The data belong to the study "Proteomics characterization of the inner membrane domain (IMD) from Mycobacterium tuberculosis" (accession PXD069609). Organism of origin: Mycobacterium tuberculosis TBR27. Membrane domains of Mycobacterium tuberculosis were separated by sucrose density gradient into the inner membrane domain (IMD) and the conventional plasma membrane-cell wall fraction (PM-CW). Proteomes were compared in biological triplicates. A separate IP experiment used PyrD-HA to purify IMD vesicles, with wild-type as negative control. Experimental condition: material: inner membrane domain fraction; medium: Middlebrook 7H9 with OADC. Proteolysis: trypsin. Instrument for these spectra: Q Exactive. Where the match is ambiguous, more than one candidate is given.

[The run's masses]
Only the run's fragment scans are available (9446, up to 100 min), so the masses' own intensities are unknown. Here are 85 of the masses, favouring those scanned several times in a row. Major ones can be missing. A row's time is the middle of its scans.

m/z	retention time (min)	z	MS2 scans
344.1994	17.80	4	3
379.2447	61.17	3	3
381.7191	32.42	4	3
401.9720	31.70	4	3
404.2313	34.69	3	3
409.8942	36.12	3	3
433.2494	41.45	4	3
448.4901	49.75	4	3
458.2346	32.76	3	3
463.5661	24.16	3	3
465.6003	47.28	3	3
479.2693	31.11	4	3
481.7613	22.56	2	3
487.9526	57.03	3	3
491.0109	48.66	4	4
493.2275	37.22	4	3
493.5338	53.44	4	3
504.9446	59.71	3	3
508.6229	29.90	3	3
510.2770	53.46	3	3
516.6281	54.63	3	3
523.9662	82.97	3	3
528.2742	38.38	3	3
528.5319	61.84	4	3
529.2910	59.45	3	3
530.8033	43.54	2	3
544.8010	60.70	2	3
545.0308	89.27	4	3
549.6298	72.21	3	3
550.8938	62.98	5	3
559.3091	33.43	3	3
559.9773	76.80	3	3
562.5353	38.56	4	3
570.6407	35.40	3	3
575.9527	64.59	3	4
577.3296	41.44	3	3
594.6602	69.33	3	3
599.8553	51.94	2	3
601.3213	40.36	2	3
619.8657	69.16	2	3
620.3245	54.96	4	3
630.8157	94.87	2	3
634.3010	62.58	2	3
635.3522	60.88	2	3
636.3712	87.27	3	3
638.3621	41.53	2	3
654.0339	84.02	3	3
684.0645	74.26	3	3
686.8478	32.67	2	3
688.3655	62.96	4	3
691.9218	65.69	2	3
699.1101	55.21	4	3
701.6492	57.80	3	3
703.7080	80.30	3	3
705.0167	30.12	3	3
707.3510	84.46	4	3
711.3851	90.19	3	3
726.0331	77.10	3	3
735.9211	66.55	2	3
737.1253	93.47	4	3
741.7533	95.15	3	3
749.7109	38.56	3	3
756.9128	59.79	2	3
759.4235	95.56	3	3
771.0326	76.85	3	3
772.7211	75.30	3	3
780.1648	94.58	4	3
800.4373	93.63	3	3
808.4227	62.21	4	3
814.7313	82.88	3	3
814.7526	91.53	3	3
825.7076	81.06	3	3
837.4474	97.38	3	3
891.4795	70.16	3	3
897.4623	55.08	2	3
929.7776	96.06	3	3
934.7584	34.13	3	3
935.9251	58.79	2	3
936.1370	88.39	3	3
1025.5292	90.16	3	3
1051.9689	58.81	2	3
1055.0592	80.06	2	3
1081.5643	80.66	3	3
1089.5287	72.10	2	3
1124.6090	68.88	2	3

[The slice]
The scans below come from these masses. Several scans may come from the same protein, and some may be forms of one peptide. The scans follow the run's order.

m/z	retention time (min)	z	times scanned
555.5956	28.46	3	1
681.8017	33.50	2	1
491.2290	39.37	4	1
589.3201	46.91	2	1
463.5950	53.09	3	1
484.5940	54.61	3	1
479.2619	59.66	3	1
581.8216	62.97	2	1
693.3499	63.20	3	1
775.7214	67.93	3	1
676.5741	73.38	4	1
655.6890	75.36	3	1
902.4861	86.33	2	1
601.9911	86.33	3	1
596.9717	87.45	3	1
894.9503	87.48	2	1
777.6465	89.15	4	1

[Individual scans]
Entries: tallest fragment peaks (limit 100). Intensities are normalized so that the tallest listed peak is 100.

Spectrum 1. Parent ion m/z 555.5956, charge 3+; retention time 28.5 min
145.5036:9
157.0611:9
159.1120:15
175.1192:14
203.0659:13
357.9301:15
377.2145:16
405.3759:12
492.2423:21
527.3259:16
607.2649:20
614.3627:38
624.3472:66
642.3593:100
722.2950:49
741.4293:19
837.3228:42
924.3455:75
Annotated peaks: 175.1192 is y1 | 377.2145 is y3 | 492.2423 is y4 | 607.2649 is y5 | 722.2950 is y6 | 837.3228 is y7 | 642.3593 is b6 | 741.4293 is b7 | 624.3472 is b6-H2O | 614.3627 is a6 | 203.0659 is internal SD
ID: LRDAVSVSDDDDTTR
Probability correct: 0.99

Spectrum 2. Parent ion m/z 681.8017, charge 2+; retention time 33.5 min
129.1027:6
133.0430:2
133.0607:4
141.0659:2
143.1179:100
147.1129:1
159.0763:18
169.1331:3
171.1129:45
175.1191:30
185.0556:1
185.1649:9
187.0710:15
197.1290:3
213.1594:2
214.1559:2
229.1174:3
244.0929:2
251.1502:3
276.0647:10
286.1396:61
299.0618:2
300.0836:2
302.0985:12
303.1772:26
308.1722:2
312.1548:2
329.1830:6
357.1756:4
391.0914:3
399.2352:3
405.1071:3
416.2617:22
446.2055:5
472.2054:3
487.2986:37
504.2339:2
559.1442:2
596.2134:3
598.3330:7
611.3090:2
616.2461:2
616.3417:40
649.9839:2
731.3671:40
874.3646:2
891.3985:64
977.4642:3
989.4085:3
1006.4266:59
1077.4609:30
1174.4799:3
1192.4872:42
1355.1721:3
Annotated peaks: 175.1191 is y1 | 303.1772 is y2 | 416.2617 is y3 | 487.2986 is y4 | 616.3417 is y5 | 731.3671 is y6 | 891.3985 is y7 | 446.2055 is y7²⁺ | 1006.4266 is y8 | 1077.4609 is y9 | 1192.4872 is y10 | 171.1129 is b2 | 286.1396 is b3 | 357.1756 is b4 | 472.2054 is b5 | 399.2352 is y3-NH3 | 598.3330 is y5-H2O | 874.3646 is y7-NH3 | 1174.4799 is y10-H2O | 143.1179 is a2 | 329.1830 is a4 | 159.0763 is internal DA-CO | 187.0710 is internal DA | 229.1174 is internal ID | 276.0647 is internal DC[Carbamidomethyl] | 302.0985 is internal DAD | 391.0914 is internal DC[Carbamidomethyl]D | 405.1071 is internal C[Carbamidomethyl]DE | 133.0430 is Imm-C(cam)
ID: GIDADC[Carbamidomethyl]DEALQR
Probability correct: 0.99

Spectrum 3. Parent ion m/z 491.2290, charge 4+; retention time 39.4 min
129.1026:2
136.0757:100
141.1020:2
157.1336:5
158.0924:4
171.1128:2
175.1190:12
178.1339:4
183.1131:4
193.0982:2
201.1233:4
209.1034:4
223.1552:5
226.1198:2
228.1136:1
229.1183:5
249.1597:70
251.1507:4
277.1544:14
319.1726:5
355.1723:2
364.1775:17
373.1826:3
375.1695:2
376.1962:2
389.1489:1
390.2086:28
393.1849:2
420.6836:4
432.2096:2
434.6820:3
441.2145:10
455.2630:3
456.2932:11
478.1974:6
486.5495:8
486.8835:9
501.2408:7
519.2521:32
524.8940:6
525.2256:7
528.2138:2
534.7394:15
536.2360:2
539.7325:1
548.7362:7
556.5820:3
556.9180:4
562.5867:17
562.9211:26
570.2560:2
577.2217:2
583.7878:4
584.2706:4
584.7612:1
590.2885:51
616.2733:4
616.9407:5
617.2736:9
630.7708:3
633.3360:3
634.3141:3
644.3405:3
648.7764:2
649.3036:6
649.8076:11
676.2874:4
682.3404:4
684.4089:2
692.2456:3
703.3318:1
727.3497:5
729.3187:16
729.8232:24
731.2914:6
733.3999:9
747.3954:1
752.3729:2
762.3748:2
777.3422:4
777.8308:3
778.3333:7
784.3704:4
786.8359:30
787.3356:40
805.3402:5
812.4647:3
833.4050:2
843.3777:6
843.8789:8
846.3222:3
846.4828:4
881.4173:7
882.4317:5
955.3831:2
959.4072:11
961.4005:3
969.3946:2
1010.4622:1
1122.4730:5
Annotated peaks: 175.1190 is y1 | 319.1726 is y3 | 390.2086 is y4 | 519.2521 is y5 | 590.2885 is y6 | 727.3497 is y7 | 364.1775 is y7²⁺ | 784.3704 is y8 | 881.4173 is y9 | 441.2145 is y9²⁺ | 1010.4622 is y10 | 583.7878 is y11²⁺ | 649.3036 is y12²⁺ | 729.3187 is y13²⁺ | 486.5495 is y13³⁺ | 843.3777 is y15²⁺ | 562.5867 is y15³⁺ | 616.9407 is y16³⁺ | 277.1544 is b2 | 158.0924 is y1-NH3 | 373.1826 is y4-NH3 | 501.2408 is y5-H2O | 355.1723 is y7-H2O²⁺ | 432.2096 is y9-H2O²⁺ | 249.1597 is a2 | 201.1233 is internal LD-CO | 209.1034 is internal HA | 229.1183 is internal LD | 389.1489 is internal LDC[Carbamidomethyl] | 577.2217 is internal C[Carbamidomethyl]MRE | 136.0757 is Imm-Y | 486.8835 is y13³⁺ iso1 | 562.9211 is y15³⁺ iso1 | 617.2736 is y16³⁺ iso1 | 729.8232 is y13²⁺ iso1 | 843.8789 is y15²⁺ iso1 | 882.4317 is y9 iso1
ID: LYLDC[Carbamidomethyl]MREPGHAEAGSR
Probability correct: 0.99

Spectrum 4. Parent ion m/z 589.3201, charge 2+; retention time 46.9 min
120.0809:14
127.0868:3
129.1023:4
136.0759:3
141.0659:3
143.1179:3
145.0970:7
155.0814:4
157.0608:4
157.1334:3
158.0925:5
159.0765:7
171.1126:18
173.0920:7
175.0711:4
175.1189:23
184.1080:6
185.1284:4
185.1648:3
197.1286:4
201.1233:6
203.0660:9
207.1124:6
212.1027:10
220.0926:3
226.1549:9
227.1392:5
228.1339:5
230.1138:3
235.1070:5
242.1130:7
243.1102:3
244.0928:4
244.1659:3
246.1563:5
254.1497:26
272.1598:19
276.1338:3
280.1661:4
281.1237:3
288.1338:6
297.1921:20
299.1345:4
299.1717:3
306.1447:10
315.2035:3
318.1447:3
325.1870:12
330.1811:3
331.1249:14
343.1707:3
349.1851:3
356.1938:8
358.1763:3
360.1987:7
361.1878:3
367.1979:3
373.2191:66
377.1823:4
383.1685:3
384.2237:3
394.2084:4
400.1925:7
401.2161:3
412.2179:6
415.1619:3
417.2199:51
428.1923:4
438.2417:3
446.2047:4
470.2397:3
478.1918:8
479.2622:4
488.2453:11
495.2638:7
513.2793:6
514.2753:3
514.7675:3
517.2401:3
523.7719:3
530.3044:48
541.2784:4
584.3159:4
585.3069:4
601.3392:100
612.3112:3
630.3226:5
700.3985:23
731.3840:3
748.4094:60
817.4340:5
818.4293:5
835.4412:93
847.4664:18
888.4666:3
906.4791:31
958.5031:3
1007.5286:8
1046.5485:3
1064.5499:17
Annotated peaks: 175.1189 is y1 | 246.1563 is y2 | 360.1987 is y3 | 417.2199 is y4 | 530.3044 is y5 | 601.3392 is y6 | 748.4094 is y7 | 835.4412 is y8 | 906.4791 is y9 | 1007.5286 is y10 | 1064.5499 is y11 | 171.1126 is b2 | 272.1598 is b3 | 158.0925 is y1-NH3 | 343.1707 is y3-NH3 | 400.1925 is y4-NH3 | 513.2793 is y5-NH3 | 584.3159 is y6-NH3 | 731.3840 is y7-NH3 | 817.4340 is y8-H2O | 888.4666 is y9-H2O | 495.2638 is y10-H2O²⁺ | 523.7719 is y11-H2O²⁺ | 254.1497 is b3-H2O | 325.1870 is b4-H2O | 412.2179 is b5-H2O | 630.3226 is b7-H2O | 143.1179 is a2 | 244.1659 is a3 | 141.0659 is internal GT-H2O | 145.0970 is internal TA-CO | 155.0814 is internal TA-H2O | 157.1334 is internal AL-CO | 159.0765 is internal GT | 173.0920 is internal TA | 185.1284 is internal AL | 207.1124 is internal SF-CO | 212.1027 is internal GTA-H2O | 230.1138 is internal GTA | 235.1070 is internal SF | 243.1102 is internal GNA | 288.1338 is internal ASF-H2O | 306.1447 is internal ASF | 356.1938 is internal ALGN | 377.1823 is internal ASFA | 120.0809 is Imm-F | 514.2753 is y5-NH3 iso1 | 818.4293 is y8-H2O iso1
ID: LGTASFALGNAR
Probability correct: 0.99

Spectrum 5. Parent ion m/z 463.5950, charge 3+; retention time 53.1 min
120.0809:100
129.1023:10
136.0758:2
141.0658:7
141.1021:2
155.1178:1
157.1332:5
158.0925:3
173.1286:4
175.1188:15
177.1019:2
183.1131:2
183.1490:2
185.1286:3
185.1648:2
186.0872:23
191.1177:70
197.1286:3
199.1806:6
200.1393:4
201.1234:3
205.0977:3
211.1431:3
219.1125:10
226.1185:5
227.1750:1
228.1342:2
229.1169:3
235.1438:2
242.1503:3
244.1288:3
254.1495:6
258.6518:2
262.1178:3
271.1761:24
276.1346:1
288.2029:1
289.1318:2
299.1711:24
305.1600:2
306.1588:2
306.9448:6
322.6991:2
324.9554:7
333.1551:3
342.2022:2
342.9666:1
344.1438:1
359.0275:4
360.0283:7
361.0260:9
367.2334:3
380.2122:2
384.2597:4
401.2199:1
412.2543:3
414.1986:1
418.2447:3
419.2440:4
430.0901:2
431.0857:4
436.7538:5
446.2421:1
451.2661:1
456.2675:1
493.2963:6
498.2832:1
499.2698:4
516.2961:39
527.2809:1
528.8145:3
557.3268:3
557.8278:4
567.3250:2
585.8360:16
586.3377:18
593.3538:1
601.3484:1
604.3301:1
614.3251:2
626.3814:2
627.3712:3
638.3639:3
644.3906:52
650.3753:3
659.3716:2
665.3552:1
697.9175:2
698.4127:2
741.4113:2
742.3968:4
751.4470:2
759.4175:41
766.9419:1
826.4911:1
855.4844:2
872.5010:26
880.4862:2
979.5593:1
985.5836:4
Annotated peaks: 175.1188 is y1 | 306.1588 is y2 | 419.2440 is y3 | 516.2961 is y4 | 258.6518 is y4²⁺ | 644.3906 is y5 | 322.6991 is y5²⁺ | 759.4175 is y6 | 380.2122 is y6²⁺ | 872.5010 is y7 | 436.7538 is y7²⁺ | 985.5836 is y8 | 493.2963 is y8²⁺ | 528.8145 is y9²⁺ | 557.3268 is y10²⁺ | 585.8360 is y11²⁺ | 659.3716 is y12²⁺ | 219.1125 is b2 | 276.1346 is b3 | 333.1551 is b4 | 158.0925 is y1-NH3 | 289.1318 is y2-NH3 | 498.2832 is y4-H2O | 741.4113 is y6-H2O | 742.3968 is y6-NH3 | 499.2698 is b6-H2O | 191.1177 is a2 | 305.1600 is a4 | 157.1332 is internal AL-CO | 177.1019 is internal FG-CO | 183.1490 is internal PL-CO | 185.1286 is internal AL | 186.0872 is internal GGA | 199.1806 is internal LI-CO | 201.1234 is internal ID-CO | 205.0977 is internal FG | 211.1431 is internal PL | 227.1750 is internal LI | 229.1169 is internal ID | 242.1503 is internal GAL | 244.1288 is internal DK | 262.1178 is internal FGG | 299.1711 is internal GGAL | 342.2022 is internal LID | 120.0809 is Imm-F | 557.8278 is y10²⁺ iso1 | 586.3377 is y11²⁺ iso1
ID: AFGGALIDKPLMR
Probability correct: 0.99

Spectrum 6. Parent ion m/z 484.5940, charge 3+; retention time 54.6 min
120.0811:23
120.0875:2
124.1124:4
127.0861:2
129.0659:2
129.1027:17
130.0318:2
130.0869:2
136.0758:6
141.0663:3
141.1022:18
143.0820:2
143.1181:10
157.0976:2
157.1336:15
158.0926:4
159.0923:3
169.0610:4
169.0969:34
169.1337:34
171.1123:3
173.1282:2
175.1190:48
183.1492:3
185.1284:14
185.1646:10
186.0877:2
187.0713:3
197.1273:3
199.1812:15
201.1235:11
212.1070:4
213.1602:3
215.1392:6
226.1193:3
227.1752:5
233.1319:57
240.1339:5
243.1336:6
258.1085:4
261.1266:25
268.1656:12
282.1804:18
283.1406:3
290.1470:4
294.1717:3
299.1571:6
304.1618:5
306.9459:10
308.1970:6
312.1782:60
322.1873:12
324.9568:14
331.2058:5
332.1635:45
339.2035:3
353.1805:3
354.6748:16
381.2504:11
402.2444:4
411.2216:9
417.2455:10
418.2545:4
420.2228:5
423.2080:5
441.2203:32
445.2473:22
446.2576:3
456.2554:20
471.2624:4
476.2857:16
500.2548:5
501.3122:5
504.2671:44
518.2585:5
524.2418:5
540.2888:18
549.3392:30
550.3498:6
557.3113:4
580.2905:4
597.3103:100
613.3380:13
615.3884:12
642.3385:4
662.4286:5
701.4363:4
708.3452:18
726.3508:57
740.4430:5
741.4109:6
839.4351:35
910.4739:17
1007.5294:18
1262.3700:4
Annotated peaks: 175.1190 is y1 | 312.1782 is y2 | 441.2203 is y3 | 540.2888 is y4 | 597.3103 is y5 | 299.1571 is y5²⁺ | 726.3508 is y6 | 839.4351 is y7 | 420.2228 is y7²⁺ | 910.4739 is y8 | 1007.5294 is y9 | 504.2671 is y9²⁺ | 261.1266 is b2 | 332.1635 is b3 | 445.2473 is b4 | 613.3380 is b6 | 158.0926 is y1-NH3 | 294.1717 is y2-H2O | 423.2080 is y3-H2O | 212.1070 is y3-H2O²⁺ | 708.3452 is y6-H2O | 354.6748 is y6-H2O²⁺ | 411.2216 is y7-H2O²⁺ | 197.1273 is b2-CH4SO | 268.1656 is b3-CH4SO | 381.2504 is b4-CH4SO | 549.3392 is b6-CH4SO | 662.4286 is b7-CH4SO | 233.1319 is a2 | 129.1027 is internal GV-CO | 141.1022 is internal PA-CO | 157.0976 is internal GV | 157.1336 is internal IA-CO | 169.0610 is internal EG-H2O | 169.0969 is internal PA | 185.1284 is internal IA | 187.0713 is internal EG | 215.1392 is internal LE-CO | 243.1336 is internal LE | 282.1804 is internal ALP | 446.2576 is b4 iso1 | 550.3498 is b6-CH4SO iso1
ID: M[Oxidation]IALPALEGVEHR
Probability correct: 0.99

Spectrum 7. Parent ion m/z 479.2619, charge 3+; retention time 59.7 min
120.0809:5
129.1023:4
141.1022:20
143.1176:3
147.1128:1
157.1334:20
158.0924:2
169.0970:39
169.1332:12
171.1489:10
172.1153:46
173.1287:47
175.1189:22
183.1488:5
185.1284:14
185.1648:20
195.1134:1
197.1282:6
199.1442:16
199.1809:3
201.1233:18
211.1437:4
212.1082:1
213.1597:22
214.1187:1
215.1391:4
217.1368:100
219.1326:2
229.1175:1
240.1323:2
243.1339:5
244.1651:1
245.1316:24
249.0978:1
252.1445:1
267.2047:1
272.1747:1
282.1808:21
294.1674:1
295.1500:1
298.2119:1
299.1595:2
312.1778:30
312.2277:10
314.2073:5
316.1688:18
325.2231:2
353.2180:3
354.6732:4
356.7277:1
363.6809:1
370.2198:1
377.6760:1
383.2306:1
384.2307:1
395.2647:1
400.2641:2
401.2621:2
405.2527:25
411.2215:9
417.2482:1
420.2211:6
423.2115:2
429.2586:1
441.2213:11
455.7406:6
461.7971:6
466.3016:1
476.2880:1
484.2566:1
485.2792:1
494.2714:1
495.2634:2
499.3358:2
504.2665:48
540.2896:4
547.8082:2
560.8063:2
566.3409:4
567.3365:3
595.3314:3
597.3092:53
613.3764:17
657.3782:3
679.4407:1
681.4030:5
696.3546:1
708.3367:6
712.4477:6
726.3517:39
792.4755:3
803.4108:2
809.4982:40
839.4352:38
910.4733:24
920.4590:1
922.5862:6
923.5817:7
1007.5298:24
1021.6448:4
Compared with scan 6, the neutral mass is about 16.00 Da lighter. Shared peaks include that scan's y5, y5²⁺, y6, y7, y7²⁺, y8, y9 and y9²⁺. Moved by the same mass: scan 6's b2 to 245.1316, b3 to 316.1688.
Annotated peaks: 175.1189 is y1 | 312.1778 is y2 | 441.2213 is y3 | 540.2896 is y4 | 597.3092 is y5 | 299.1595 is y5²⁺ | 726.3517 is y6 | 363.6809 is y6²⁺ | 839.4352 is y7 | 420.2211 is y7²⁺ | 910.4733 is y8 | 455.7406 is y8²⁺ | 1007.5298 is y9 | 504.2665 is y9²⁺ | 560.8063 is y10²⁺ | 245.1316 is b2 | 316.1688 is b3 | 158.0924 is y1-NH3 | 294.1674 is y2-H2O | 295.1500 is y2-NH3 | 423.2115 is y3-H2O | 212.1082 is y3-H2O²⁺ | 708.3367 is y6-H2O | 354.6732 is y6-H2O²⁺ | 411.2215 is y7-H2O²⁺ | 495.2634 is y9-H2O²⁺ | 217.1368 is a2 | 141.1022 is internal PA-CO | 157.1334 is internal IA-CO | 169.0970 is internal PA | 183.1488 is internal LP-CO | 185.1284 is internal IA | 201.1233 is internal VE-CO | 211.1437 is internal LP | 215.1391 is internal LE-CO | 229.1175 is internal VE | 243.1339 is internal LE | 282.1808 is internal ALP | 298.2119 is internal IAL | 353.2180 is internal ALPA | 395.2647 is internal IALP
ID: MIALPALEGVEHR
Probability correct: 0.99

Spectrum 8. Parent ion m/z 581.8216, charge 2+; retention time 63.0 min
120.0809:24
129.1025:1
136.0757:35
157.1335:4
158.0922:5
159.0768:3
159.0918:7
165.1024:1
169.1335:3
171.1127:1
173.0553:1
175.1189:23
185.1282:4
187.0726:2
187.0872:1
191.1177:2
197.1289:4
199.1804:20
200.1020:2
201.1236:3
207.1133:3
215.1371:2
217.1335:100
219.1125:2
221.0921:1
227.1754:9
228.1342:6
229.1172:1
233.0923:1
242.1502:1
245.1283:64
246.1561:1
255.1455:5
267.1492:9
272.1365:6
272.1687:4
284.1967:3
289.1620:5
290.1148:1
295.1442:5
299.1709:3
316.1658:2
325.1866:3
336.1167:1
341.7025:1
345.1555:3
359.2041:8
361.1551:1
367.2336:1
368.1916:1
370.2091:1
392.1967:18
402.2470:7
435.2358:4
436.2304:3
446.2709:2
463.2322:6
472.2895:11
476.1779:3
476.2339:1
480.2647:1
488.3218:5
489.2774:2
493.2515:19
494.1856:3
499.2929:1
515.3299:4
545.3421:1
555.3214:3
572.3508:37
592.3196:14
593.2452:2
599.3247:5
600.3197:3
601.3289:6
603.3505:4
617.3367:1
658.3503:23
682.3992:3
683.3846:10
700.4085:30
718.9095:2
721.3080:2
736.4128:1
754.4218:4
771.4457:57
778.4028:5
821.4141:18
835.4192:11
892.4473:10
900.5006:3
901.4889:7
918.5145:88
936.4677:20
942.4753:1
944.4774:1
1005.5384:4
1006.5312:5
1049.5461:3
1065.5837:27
Annotated peaks: 175.1189 is y1 | 436.2304 is y4 | 493.2515 is y5 | 592.3196 is y6 | 778.4028 is y7 | 835.4192 is y8 | 936.4677 is y9 | 1049.5461 is y10 | 227.1754 is b2 | 158.0922 is y1-NH3 | 367.2336 is b4-H2O | 199.1804 is a2 | 120.0809 is Imm-F | 159.0918 is Imm-W
ID: LLTGWVGGGFR
Probability correct: 0.99
Likely also present: PFFAQGLLNR (2+, m/z 581.82): 245.1283 is b2 | 289.1620 is y2 | 392.1967 is b3 | 402.2470 is y3 | 463.2322 is b4 | 515.3299 is y4 | 572.3508 is y5 | 700.4085 is y6 | 771.4457 is y7 | 918.5145 is y8 | 1065.5837 is y9

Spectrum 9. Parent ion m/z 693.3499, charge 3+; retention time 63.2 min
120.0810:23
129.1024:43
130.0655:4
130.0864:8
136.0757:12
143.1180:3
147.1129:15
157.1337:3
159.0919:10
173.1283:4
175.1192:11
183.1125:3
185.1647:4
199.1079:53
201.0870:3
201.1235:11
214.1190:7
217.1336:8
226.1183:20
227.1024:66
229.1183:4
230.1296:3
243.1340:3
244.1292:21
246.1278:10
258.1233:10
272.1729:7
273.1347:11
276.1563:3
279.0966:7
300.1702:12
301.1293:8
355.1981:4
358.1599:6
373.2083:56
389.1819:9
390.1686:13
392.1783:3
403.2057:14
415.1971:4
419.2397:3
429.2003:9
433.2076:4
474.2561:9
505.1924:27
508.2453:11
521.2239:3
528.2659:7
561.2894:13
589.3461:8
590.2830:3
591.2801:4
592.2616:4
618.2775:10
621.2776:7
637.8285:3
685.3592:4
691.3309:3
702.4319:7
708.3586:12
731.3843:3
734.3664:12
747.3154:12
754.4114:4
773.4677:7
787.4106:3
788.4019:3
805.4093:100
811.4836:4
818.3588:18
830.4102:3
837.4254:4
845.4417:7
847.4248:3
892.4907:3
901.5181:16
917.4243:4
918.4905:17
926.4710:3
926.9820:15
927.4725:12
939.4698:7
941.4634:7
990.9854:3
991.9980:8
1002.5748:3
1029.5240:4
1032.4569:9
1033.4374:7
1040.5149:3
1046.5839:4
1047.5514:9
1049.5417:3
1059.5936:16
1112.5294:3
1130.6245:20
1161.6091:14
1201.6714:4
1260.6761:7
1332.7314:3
Annotated peaks: 147.1129 is y1 | 276.1563 is y2 | 373.2083 is y3 | 474.2561 is y4 | 561.2894 is y5 | 708.3586 is y6 | 805.4093 is y7 | 403.2057 is y7²⁺ | 918.4905 is y8 | 1046.5839 is y9 | 1161.6091 is y10 | 1260.6761 is y11 | 787.4106 is y14²⁺ | 926.4710 is y16²⁺ | 990.9854 is y17²⁺ | 227.1024 is b2 | 390.1686 is b3 | 505.1924 is b4 | 618.2775 is b5 | 747.3154 is b6 | 818.3588 is b7 | 917.4243 is b8 | 1032.4569 is b9 | 129.1024 is y1-H2O | 130.0864 is y1-NH3 | 130.0655 is y2-NH3²⁺ | 355.1981 is y3-H2O | 229.1183 is y4-NH3²⁺ | 691.3309 is y6-NH3 | 199.1079 is a2 | 590.2830 is a5 | 201.0870 is internal EA | 243.1340 is internal LE | 244.1292 is internal DK | 279.0966 is internal YD | 358.1599 is internal DLE | 392.1783 is internal YDL | 429.2003 is internal DLEA | 433.2076 is internal PFST | 521.2239 is internal EYDL | 120.0810 is Imm-F | 136.0757 is Imm-Y
ID: PEYDLEAVDKLPFSTPEK
Probability correct: 0.99

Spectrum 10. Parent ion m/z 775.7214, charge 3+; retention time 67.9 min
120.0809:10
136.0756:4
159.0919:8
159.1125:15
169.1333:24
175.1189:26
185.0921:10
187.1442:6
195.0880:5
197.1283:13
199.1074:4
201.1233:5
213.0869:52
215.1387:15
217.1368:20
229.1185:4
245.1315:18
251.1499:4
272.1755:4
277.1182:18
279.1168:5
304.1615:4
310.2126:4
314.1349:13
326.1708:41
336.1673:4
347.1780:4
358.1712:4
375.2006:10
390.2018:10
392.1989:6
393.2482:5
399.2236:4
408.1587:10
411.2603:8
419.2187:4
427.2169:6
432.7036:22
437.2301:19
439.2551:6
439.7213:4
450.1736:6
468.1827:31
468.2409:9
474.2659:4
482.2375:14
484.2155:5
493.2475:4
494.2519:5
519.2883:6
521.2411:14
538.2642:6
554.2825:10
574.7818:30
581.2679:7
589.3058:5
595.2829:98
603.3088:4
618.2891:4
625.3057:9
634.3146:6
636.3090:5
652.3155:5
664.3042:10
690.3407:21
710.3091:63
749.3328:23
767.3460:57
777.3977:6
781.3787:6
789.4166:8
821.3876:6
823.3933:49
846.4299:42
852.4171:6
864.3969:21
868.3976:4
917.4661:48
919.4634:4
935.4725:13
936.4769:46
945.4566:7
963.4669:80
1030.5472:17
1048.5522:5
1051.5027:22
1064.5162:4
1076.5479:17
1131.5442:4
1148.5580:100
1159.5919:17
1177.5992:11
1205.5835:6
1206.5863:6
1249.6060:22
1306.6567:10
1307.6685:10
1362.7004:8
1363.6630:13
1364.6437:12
Annotated peaks: 175.1189 is y1 | 304.1615 is y2 | 375.2006 is y3 | 538.2642 is y4 | 710.3091 is y6 | 823.3933 is y7 | 936.4769 is y8 | 1051.5027 is y9 | 1148.5580 is y10 | 574.7818 is y10²⁺ | 1249.6060 is y11 | 625.3057 is y11²⁺ | 1362.7004 is y12 | 437.2301 is b3 | 494.2519 is b4 | 652.3155 is b6 | 767.3460 is b7 | 864.3969 is b8 | 432.7036 is b8²⁺ | 963.4669 is b9 | 482.2375 is b9²⁺ | 1076.5479 is b10 | 1177.5992 is b11 | 589.3058 is b11²⁺ | 358.1712 is y3-NH3 | 419.2187 is b3-H2O | 634.3146 is b6-H2O | 749.3328 is b7-H2O | 945.4566 is b9-H2O | 1159.5919 is b11-H2O | 272.1755 is a2 | 935.4725 is a9 | 1048.5522 is a10 | 169.1333 is internal PV-CO | 185.0921 is internal DP-CO | 187.1442 is internal IT-CO | 195.0880 is internal HG | 197.1283 is internal PV | 199.1074 is internal TP | 201.1233 is internal DL-CO | 213.0869 is internal DP | 215.1387 is internal IT | 229.1185 is internal DL | 251.1499 is internal LH | 310.2126 is internal PVI | 314.1349 is internal TPD | 326.1708 is internal PDL | 399.2236 is internal LLDG | 411.2603 is internal PVIT | 427.2169 is internal ITPD | 439.2551 is internal PDLL | 554.2825 is internal PDLLD | 136.0756 is Imm-Y | 159.0919 is Imm-W
ID: WLHGTGDPVITPDLLDGYAER
Probability correct: 0.98

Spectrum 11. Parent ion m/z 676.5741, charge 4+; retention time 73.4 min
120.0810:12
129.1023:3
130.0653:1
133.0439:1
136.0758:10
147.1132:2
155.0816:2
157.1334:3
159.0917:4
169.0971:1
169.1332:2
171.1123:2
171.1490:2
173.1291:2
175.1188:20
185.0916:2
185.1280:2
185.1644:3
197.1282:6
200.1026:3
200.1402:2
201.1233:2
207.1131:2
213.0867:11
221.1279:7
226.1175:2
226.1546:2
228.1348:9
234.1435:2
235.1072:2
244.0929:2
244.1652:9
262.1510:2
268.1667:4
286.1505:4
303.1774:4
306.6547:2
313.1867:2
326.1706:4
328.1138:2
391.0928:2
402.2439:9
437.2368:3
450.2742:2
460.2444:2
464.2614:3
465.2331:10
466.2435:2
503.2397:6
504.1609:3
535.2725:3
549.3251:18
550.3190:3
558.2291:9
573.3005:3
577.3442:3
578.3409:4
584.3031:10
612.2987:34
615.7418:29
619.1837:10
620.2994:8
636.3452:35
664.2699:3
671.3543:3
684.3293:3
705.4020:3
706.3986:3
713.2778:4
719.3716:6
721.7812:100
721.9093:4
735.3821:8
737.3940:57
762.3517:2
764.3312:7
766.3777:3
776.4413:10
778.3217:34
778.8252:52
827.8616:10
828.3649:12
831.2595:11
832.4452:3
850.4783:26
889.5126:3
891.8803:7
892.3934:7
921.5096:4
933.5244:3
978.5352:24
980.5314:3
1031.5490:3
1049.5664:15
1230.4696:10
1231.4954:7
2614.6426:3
Annotated peaks: 175.1188 is y1 | 303.1774 is y2 | 402.2439 is y3 | 636.3452 is y5 | 737.3940 is y6 | 850.4783 is y7 | 921.5096 is y8 | 978.5352 is y9 | 1049.5664 is y10 | 465.2331 is b4 | 612.2987 is b5 | 306.6547 is b5²⁺ | 558.2291 is b9²⁺ | 1230.4696 is b10 | 615.7418 is b10²⁺ | 664.2699 is b11²⁺ | 721.7812 is b12²⁺ | 778.3217 is b13²⁺ | 827.8616 is b14²⁺ | 891.8803 is b16²⁺ | 286.1505 is y2-NH3 | 719.3716 is y6-H2O | 1031.5490 is y10-H2O | 713.2778 is b12-NH3²⁺ | 437.2368 is a4 | 584.3031 is a5 | 157.1334 is internal AL-CO | 171.1123 is internal VA | 185.0916 is internal DP-CO | 185.1280 is internal AL | 200.1026 is internal AGA | 200.1402 is internal VQ-CO | 207.1131 is internal SF-CO | 213.0867 is internal DP | 228.1348 is internal VQ | 235.1072 is internal SF | 313.1867 is internal AGAL | 326.1706 is internal PDL | 328.1138 is internal DDP | 391.0928 is internal C[Carbamidomethyl]DD | 504.1609 is internal PMC[Carbamidomethyl]D | 619.1837 is internal PMC[Carbamidomethyl]DD | 120.0810 is Imm-F | 133.0439 is Imm-C(cam) | 466.2435 is b4 iso1 | 778.8252 is b13²⁺ iso1 | 828.3649 is b14²⁺ iso1 | 892.3934 is b16²⁺ iso1
ID: RGNHFPMC[Carbamidomethyl]DDPDLVAGALTSFVQR
Probability correct: 0.99

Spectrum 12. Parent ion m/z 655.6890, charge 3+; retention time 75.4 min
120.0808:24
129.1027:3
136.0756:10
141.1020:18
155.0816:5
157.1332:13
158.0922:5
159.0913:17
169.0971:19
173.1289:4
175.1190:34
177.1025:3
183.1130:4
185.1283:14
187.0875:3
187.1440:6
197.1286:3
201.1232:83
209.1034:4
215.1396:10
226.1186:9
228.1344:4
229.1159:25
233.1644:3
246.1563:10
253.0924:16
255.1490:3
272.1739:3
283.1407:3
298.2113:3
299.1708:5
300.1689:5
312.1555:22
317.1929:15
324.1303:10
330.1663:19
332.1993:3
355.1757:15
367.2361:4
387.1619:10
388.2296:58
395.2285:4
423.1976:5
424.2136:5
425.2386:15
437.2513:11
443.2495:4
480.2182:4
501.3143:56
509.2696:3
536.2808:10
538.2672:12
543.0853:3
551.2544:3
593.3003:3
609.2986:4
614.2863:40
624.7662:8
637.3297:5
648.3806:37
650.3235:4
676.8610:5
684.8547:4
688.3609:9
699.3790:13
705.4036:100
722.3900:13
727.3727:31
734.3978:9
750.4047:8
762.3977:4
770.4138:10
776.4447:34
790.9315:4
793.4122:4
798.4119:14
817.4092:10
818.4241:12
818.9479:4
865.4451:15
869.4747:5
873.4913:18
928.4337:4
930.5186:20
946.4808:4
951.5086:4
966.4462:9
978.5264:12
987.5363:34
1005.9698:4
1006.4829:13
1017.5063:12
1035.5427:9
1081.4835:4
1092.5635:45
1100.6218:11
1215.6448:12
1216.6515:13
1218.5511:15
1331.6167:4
Annotated peaks: 175.1190 is y1 | 246.1563 is y2 | 317.1929 is y3 | 388.2296 is y4 | 501.3143 is y5 | 648.3806 is y6 | 705.4036 is y7 | 776.4447 is y8 | 873.4913 is y9 | 437.2513 is y9²⁺ | 930.5186 is y10 | 987.5363 is y11 | 1100.6218 is y12 | 1215.6448 is y13 | 676.8610 is y14²⁺ | 229.1159 is b2 | 330.1663 is b3 | 443.2495 is b4 | 750.4047 is b7 | 865.4451 is b8 | 978.5264 is b9 | 1035.5427 is b10 | 1092.5635 is b11 | 158.0922 is y1-NH3 | 300.1689 is y3-NH3 | 312.1555 is b3-H2O | 425.2386 is b4-H2O | 424.2136 is b8-H2O²⁺ | 509.2696 is b10-H2O²⁺ | 201.1232 is a2 | 141.1020 is internal PA-CO | 155.0816 is internal GP | 157.1332 is internal LA-CO | 169.0971 is internal PA | 185.1283 is internal LA | 187.1440 is internal LT-CO | 197.1286 is internal LT-H2O | 209.1034 is internal AH | 215.1396 is internal LT | 226.1186 is internal GPA | 228.1344 is internal LGG | 253.0924 is internal HD | 283.1407 is internal GGPA | 324.1303 is internal AHD | 332.1993 is internal FLA | 423.1976 is internal VAHD | 120.0808 is Imm-F | 1216.6515 is y13 iso1
ID: DLTLVAHDLGGPAGFLAAAR
Probability correct: 0.99

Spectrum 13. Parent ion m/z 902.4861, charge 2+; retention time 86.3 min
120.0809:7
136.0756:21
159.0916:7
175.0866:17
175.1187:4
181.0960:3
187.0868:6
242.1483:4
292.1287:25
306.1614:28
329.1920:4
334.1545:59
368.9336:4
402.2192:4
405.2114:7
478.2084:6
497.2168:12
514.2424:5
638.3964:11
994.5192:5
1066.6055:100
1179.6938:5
Annotated peaks: 175.1187 is y1 | 329.1920 is y3 | 638.3964 is y6 | 1066.6055 is y10 | 1179.6938 is y11 | 334.1545 is b2 | 497.2168 is b3 | 306.1614 is a2 | 242.1483 is internal QI | 292.1287 is internal YQ | 405.2114 is internal YQI | 478.2084 is internal WYQ | 120.0809 is Imm-F | 136.0756 is Imm-Y | 159.0916 is Imm-W
ID: FWYQIPMSLPVIGPR
Probability correct: 0.99

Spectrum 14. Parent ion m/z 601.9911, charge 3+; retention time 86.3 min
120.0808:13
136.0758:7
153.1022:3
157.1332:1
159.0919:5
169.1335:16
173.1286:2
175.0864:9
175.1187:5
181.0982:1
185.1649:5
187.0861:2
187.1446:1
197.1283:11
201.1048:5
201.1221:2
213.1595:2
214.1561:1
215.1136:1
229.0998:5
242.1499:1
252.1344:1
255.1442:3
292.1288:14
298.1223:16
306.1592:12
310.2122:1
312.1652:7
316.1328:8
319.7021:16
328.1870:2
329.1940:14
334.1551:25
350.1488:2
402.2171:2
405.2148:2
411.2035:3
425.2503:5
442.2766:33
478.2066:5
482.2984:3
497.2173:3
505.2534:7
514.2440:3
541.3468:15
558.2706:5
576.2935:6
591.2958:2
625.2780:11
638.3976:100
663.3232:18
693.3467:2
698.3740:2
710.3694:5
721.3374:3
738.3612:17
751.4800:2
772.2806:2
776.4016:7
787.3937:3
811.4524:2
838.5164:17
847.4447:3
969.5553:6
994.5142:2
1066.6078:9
The same neutral mass as scan 13, in a different charge state and at about the same time. Shared peaks include scan 13's b2, b3, y1, y3, y6 and y10.
Annotated peaks: 175.1187 is y1 | 329.1940 is y3 | 442.2766 is y4 | 541.3468 is y5 | 638.3976 is y6 | 319.7021 is y6²⁺ | 751.4800 is y7 | 838.5164 is y8 | 969.5553 is y9 | 1066.6078 is y10 | 334.1551 is b2 | 497.2173 is b3 | 625.2780 is b4 | 738.3612 is b5 | 255.1442 is y2-NH3 | 312.1652 is y3-NH3 | 425.2503 is y4-NH3 | 721.3374 is b5-NH3 | 306.1592 is a2 | 710.3694 is a5 | 169.1335 is internal PV-CO | 173.1286 is internal SL-CO | 197.1283 is internal PV | 201.1048 is internal PM-CO | 201.1221 is internal SL | 214.1561 is internal QI-CO | 229.0998 is internal PM | 242.1499 is internal QI | 292.1288 is internal YQ | 298.1223 is internal PMS-H2O | 310.2122 is internal LPV | 316.1328 is internal PMS | 350.1488 is internal WY | 405.2148 is internal YQI | 478.2066 is internal WYQ | 591.2958 is internal WYQI | 120.0808 is Imm-F | 136.0758 is Imm-Y | 159.0919 is Imm-W
ID: FWYQIPMSLPVIGPR
Probability correct: 0.99
Likely also present: IVDIGAELFAISAAC[Carbamidomethyl]VR (3+, m/z 602.33): 213.1595 is b2 | 328.1870 is b3 | 505.2534 is y4 | 576.2935 is y5 | 663.3232 is y6 | 698.3740 is b7 | 776.4016 is y7 | 811.4524 is b8 | 847.4447 is y8 | 994.5142 is y9

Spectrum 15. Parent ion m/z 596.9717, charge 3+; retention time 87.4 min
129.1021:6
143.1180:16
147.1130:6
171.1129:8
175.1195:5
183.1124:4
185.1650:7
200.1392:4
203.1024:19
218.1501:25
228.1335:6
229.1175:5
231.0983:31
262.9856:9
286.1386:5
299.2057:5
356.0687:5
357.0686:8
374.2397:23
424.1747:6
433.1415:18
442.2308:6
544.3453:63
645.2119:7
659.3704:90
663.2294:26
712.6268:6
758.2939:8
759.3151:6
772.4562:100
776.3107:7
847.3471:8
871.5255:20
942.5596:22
Annotated peaks: 147.1130 is y1 | 218.1501 is y2 | 374.2397 is y4 | 544.3453 is y6 | 659.3704 is y7 | 772.4562 is y8 | 871.5255 is y9 | 942.5596 is y10 | 231.0983 is b2 | 663.2294 is b6 | 776.3107 is b7 | 847.3471 is b8 | 129.1021 is y1-H2O | 200.1392 is y2-H2O | 299.2057 is y3-H2O | 645.2119 is b6-H2O | 203.1024 is a2 | 143.1180 is internal AV-CO | 171.1129 is internal AV | 228.1335 is internal GLG | 229.1175 is internal DL | 286.1386 is internal LDG | 433.1415 is internal MADD
ID: TEMADDLAAVLDGLGVAK
Probability correct: 0.99

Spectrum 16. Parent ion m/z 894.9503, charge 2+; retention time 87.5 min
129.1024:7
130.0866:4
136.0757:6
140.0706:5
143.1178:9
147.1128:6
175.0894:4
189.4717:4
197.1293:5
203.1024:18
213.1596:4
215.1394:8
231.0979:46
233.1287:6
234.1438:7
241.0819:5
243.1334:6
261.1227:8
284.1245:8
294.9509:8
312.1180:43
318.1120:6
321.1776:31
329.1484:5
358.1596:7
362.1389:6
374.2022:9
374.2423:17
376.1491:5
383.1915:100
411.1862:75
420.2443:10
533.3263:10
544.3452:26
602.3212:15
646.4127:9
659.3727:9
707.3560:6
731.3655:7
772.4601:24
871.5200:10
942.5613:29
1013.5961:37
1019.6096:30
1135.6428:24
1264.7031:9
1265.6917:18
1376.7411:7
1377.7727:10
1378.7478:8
Same neutral mass as scan 15, in a different charge state and at about the same time. Shared peaks include that scan's b2, y1, y4, y6, y7, y8, y9 and y10.
Annotated peaks: 147.1128 is y1 | 374.2423 is y4 | 544.3452 is y6 | 659.3727 is y7 | 772.4601 is y8 | 871.5200 is y9 | 942.5613 is y10 | 1013.5961 is y11 | 231.0979 is b2 | 362.1389 is b3 | 129.1024 is y1-H2O | 130.0866 is y1-NH3 | 203.1024 is a2 | 318.1120 is internal MAD
ID: TEMADDLAAVLDGLGVAK
Probability correct: 0.90

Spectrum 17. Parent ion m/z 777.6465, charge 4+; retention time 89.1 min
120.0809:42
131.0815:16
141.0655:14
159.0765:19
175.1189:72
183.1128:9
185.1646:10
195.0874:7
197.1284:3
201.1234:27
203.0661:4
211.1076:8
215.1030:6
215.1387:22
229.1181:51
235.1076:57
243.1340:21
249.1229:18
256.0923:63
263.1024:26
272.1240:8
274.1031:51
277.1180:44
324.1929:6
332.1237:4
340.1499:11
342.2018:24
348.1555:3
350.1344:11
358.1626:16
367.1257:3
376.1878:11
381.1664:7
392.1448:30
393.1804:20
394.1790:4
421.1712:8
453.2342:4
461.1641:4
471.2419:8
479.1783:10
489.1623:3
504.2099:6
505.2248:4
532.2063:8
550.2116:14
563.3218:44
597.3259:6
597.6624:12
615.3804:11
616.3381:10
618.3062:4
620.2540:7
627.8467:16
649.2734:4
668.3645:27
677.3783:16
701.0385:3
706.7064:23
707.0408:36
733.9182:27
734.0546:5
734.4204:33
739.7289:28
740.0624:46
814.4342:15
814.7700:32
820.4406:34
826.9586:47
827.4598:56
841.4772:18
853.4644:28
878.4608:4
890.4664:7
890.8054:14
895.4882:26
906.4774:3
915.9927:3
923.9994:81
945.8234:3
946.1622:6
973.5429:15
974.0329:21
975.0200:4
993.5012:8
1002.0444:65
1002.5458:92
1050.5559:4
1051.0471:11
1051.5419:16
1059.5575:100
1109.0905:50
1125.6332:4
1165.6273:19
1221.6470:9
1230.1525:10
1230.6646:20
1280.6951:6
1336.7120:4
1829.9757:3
Annotated peaks: 175.1189 is y1 | 615.3804 is y5 | 841.4772 is y7 | 1125.6332 is y9 | 563.3218 is y9²⁺ | 627.8467 is y10²⁺ | 677.3783 is y11²⁺ | 733.9182 is y12²⁺ | 826.9586 is y13²⁺ | 895.4882 is y14²⁺ | 597.3259 is y14³⁺ | 923.9994 is y15²⁺ | 616.3381 is y15³⁺ | 1002.0444 is y17²⁺ | 668.3645 is y17³⁺ | 1059.5575 is y18²⁺ | 706.7064 is y18³⁺ | 1109.0905 is y19²⁺ | 739.7289 is y19³⁺ | 1165.6273 is y20²⁺ | 1230.1525 is y21²⁺ | 820.4406 is y21³⁺ | 853.4644 is y22³⁺ | 159.0765 is b2 | 274.1031 is b3 | 421.1712 is b4 | 550.2116 is b5 | 1336.7120 is y11-NH3 | 1829.9757 is y15-NH3 | 1050.5559 is y18-H2O²⁺ | 1051.0471 is y18-NH3²⁺ | 1221.6470 is y21-NH3²⁺ | 141.0655 is b2-H2O | 256.0923 is b3-H2O | 532.2063 is b5-H2O | 131.0815 is a2 | 393.1804 is a4 | 195.0874 is internal GH | 201.1234 is internal EV-CO | 203.0661 is internal SD | 211.1076 is internal EV-H2O | 215.1030 is internal VD | 215.1387 is internal EL-CO | 229.1181 is internal EV | 235.1076 is internal DF-CO | 243.1340 is internal EL | 249.1229 is internal FE-CO | 263.1024 is internal DF | 272.1240 is internal VDG | 277.1180 is internal FE | 324.1929 is internal VEL-H2O | 332.1237 is internal SDF-H2O | 340.1499 is internal EVE-H2O | 342.2018 is internal VEL | 350.1344 is internal SDF | 358.1626 is internal EVE | 376.1878 is internal FEV | 381.1664 is internal GHW | 392.1448 is internal DFE | 471.2419 is internal EVEL | 479.1783 is internal SDFE | 505.2248 is internal FEVE | 120.0809 is Imm-F | 394.1790 is a4 iso1 | 597.6624 is y14³⁺ iso1 | 707.0408 is y18³⁺ iso1 | 734.4204 is y12²⁺ iso1 | 740.0624 is y19³⁺ iso1 | 827.4598 is y13²⁺ iso1 | 1002.5458 is y17²⁺ iso1 | 1051.5419 is y18-NH3²⁺ iso1 | 1230.6646 is y21²⁺ iso1
ID: ASDFEVELVDGVGHWIVEQRPELVLDR
Probability correct: 0.99

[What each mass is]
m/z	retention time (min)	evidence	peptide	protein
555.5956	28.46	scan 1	LRDAVSVSDDDDTTR	Acyl-CoA dehydrogenase AidB (A0A0E8L7K2)
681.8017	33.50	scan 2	GIDADC[Carbamidomethyl]DEALQR	Acyl-CoA dehydrogenase AidB (A0A0E8L7K2)
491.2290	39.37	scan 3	LYLDC[Carbamidomethyl]MREPGHAEAGSR	ephF
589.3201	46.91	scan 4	LGTASFALGNAR	Acyl-CoA dehydrogenase AidB (A0A0E8L7K2)
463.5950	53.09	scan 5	AFGGALIDKPLMR	Acyl-CoA dehydrogenase AidB (A0A0E8L7K2)
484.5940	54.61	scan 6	M[Oxidation]IALPALEGVEHR	ephF
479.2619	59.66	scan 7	MIALPALEGVEHR	ephF
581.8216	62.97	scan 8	LLTGWVGGGFR	ephF
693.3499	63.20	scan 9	PEYDLEAVDKLPFSTPEK	Acyl-CoA dehydrogenase AidB (A0A0E8L7K2)
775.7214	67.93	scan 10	WLHGTGDPVITPDLLDGYAER	ephF
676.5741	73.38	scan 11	RGNHFPMC[Carbamidomethyl]DDPDLVAGALTSFVQR	Alpha/beta fold hydrolase (A0AB73YB53)
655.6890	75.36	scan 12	DLTLVAHDLGGPAGFLAAAR	Alpha/beta fold hydrolase (A0AB73YB53)
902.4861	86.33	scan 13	FWYQIPMSLPVIGPR	ephF
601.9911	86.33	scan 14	FWYQIPMSLPVIGPR	ephF
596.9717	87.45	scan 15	TEMADDLAAVLDGLGVAK	ephF
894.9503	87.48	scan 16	TEMADDLAAVLDGLGVAK	ephF
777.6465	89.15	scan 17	ASDFEVELVDGVGHWIVEQRPELVLDR	ephF

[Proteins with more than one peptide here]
- Scans 1, 2, 4, 5 and 9: 5 peptides of Acyl-CoA dehydrogenase AidB (aidB_2, A0A0E8L7K2). These scans cover residues 2-19, 324-335, 350-362, 474-488 and 568-579 of its 593 residues.
- Scans 3, 6, 7, 8, 10, 13, 14, 15, 16 and 17: 7 peptides of Possible epoxide hydrolase EphF (Epoxide hydratase) (Arene-oxide hydratase) (ephF, P96811). These scans cover residues 1-13, 84-101, 151-165, 177-187, 195-211 and 240-287 of its 300 residues.
- Scans 11 and 12: 2 peptides of Alpha/beta fold hydrolase (DSJ38_11300, A0AB73YB53). These scans cover residues 108-127 and 267-290 of its 292 residues.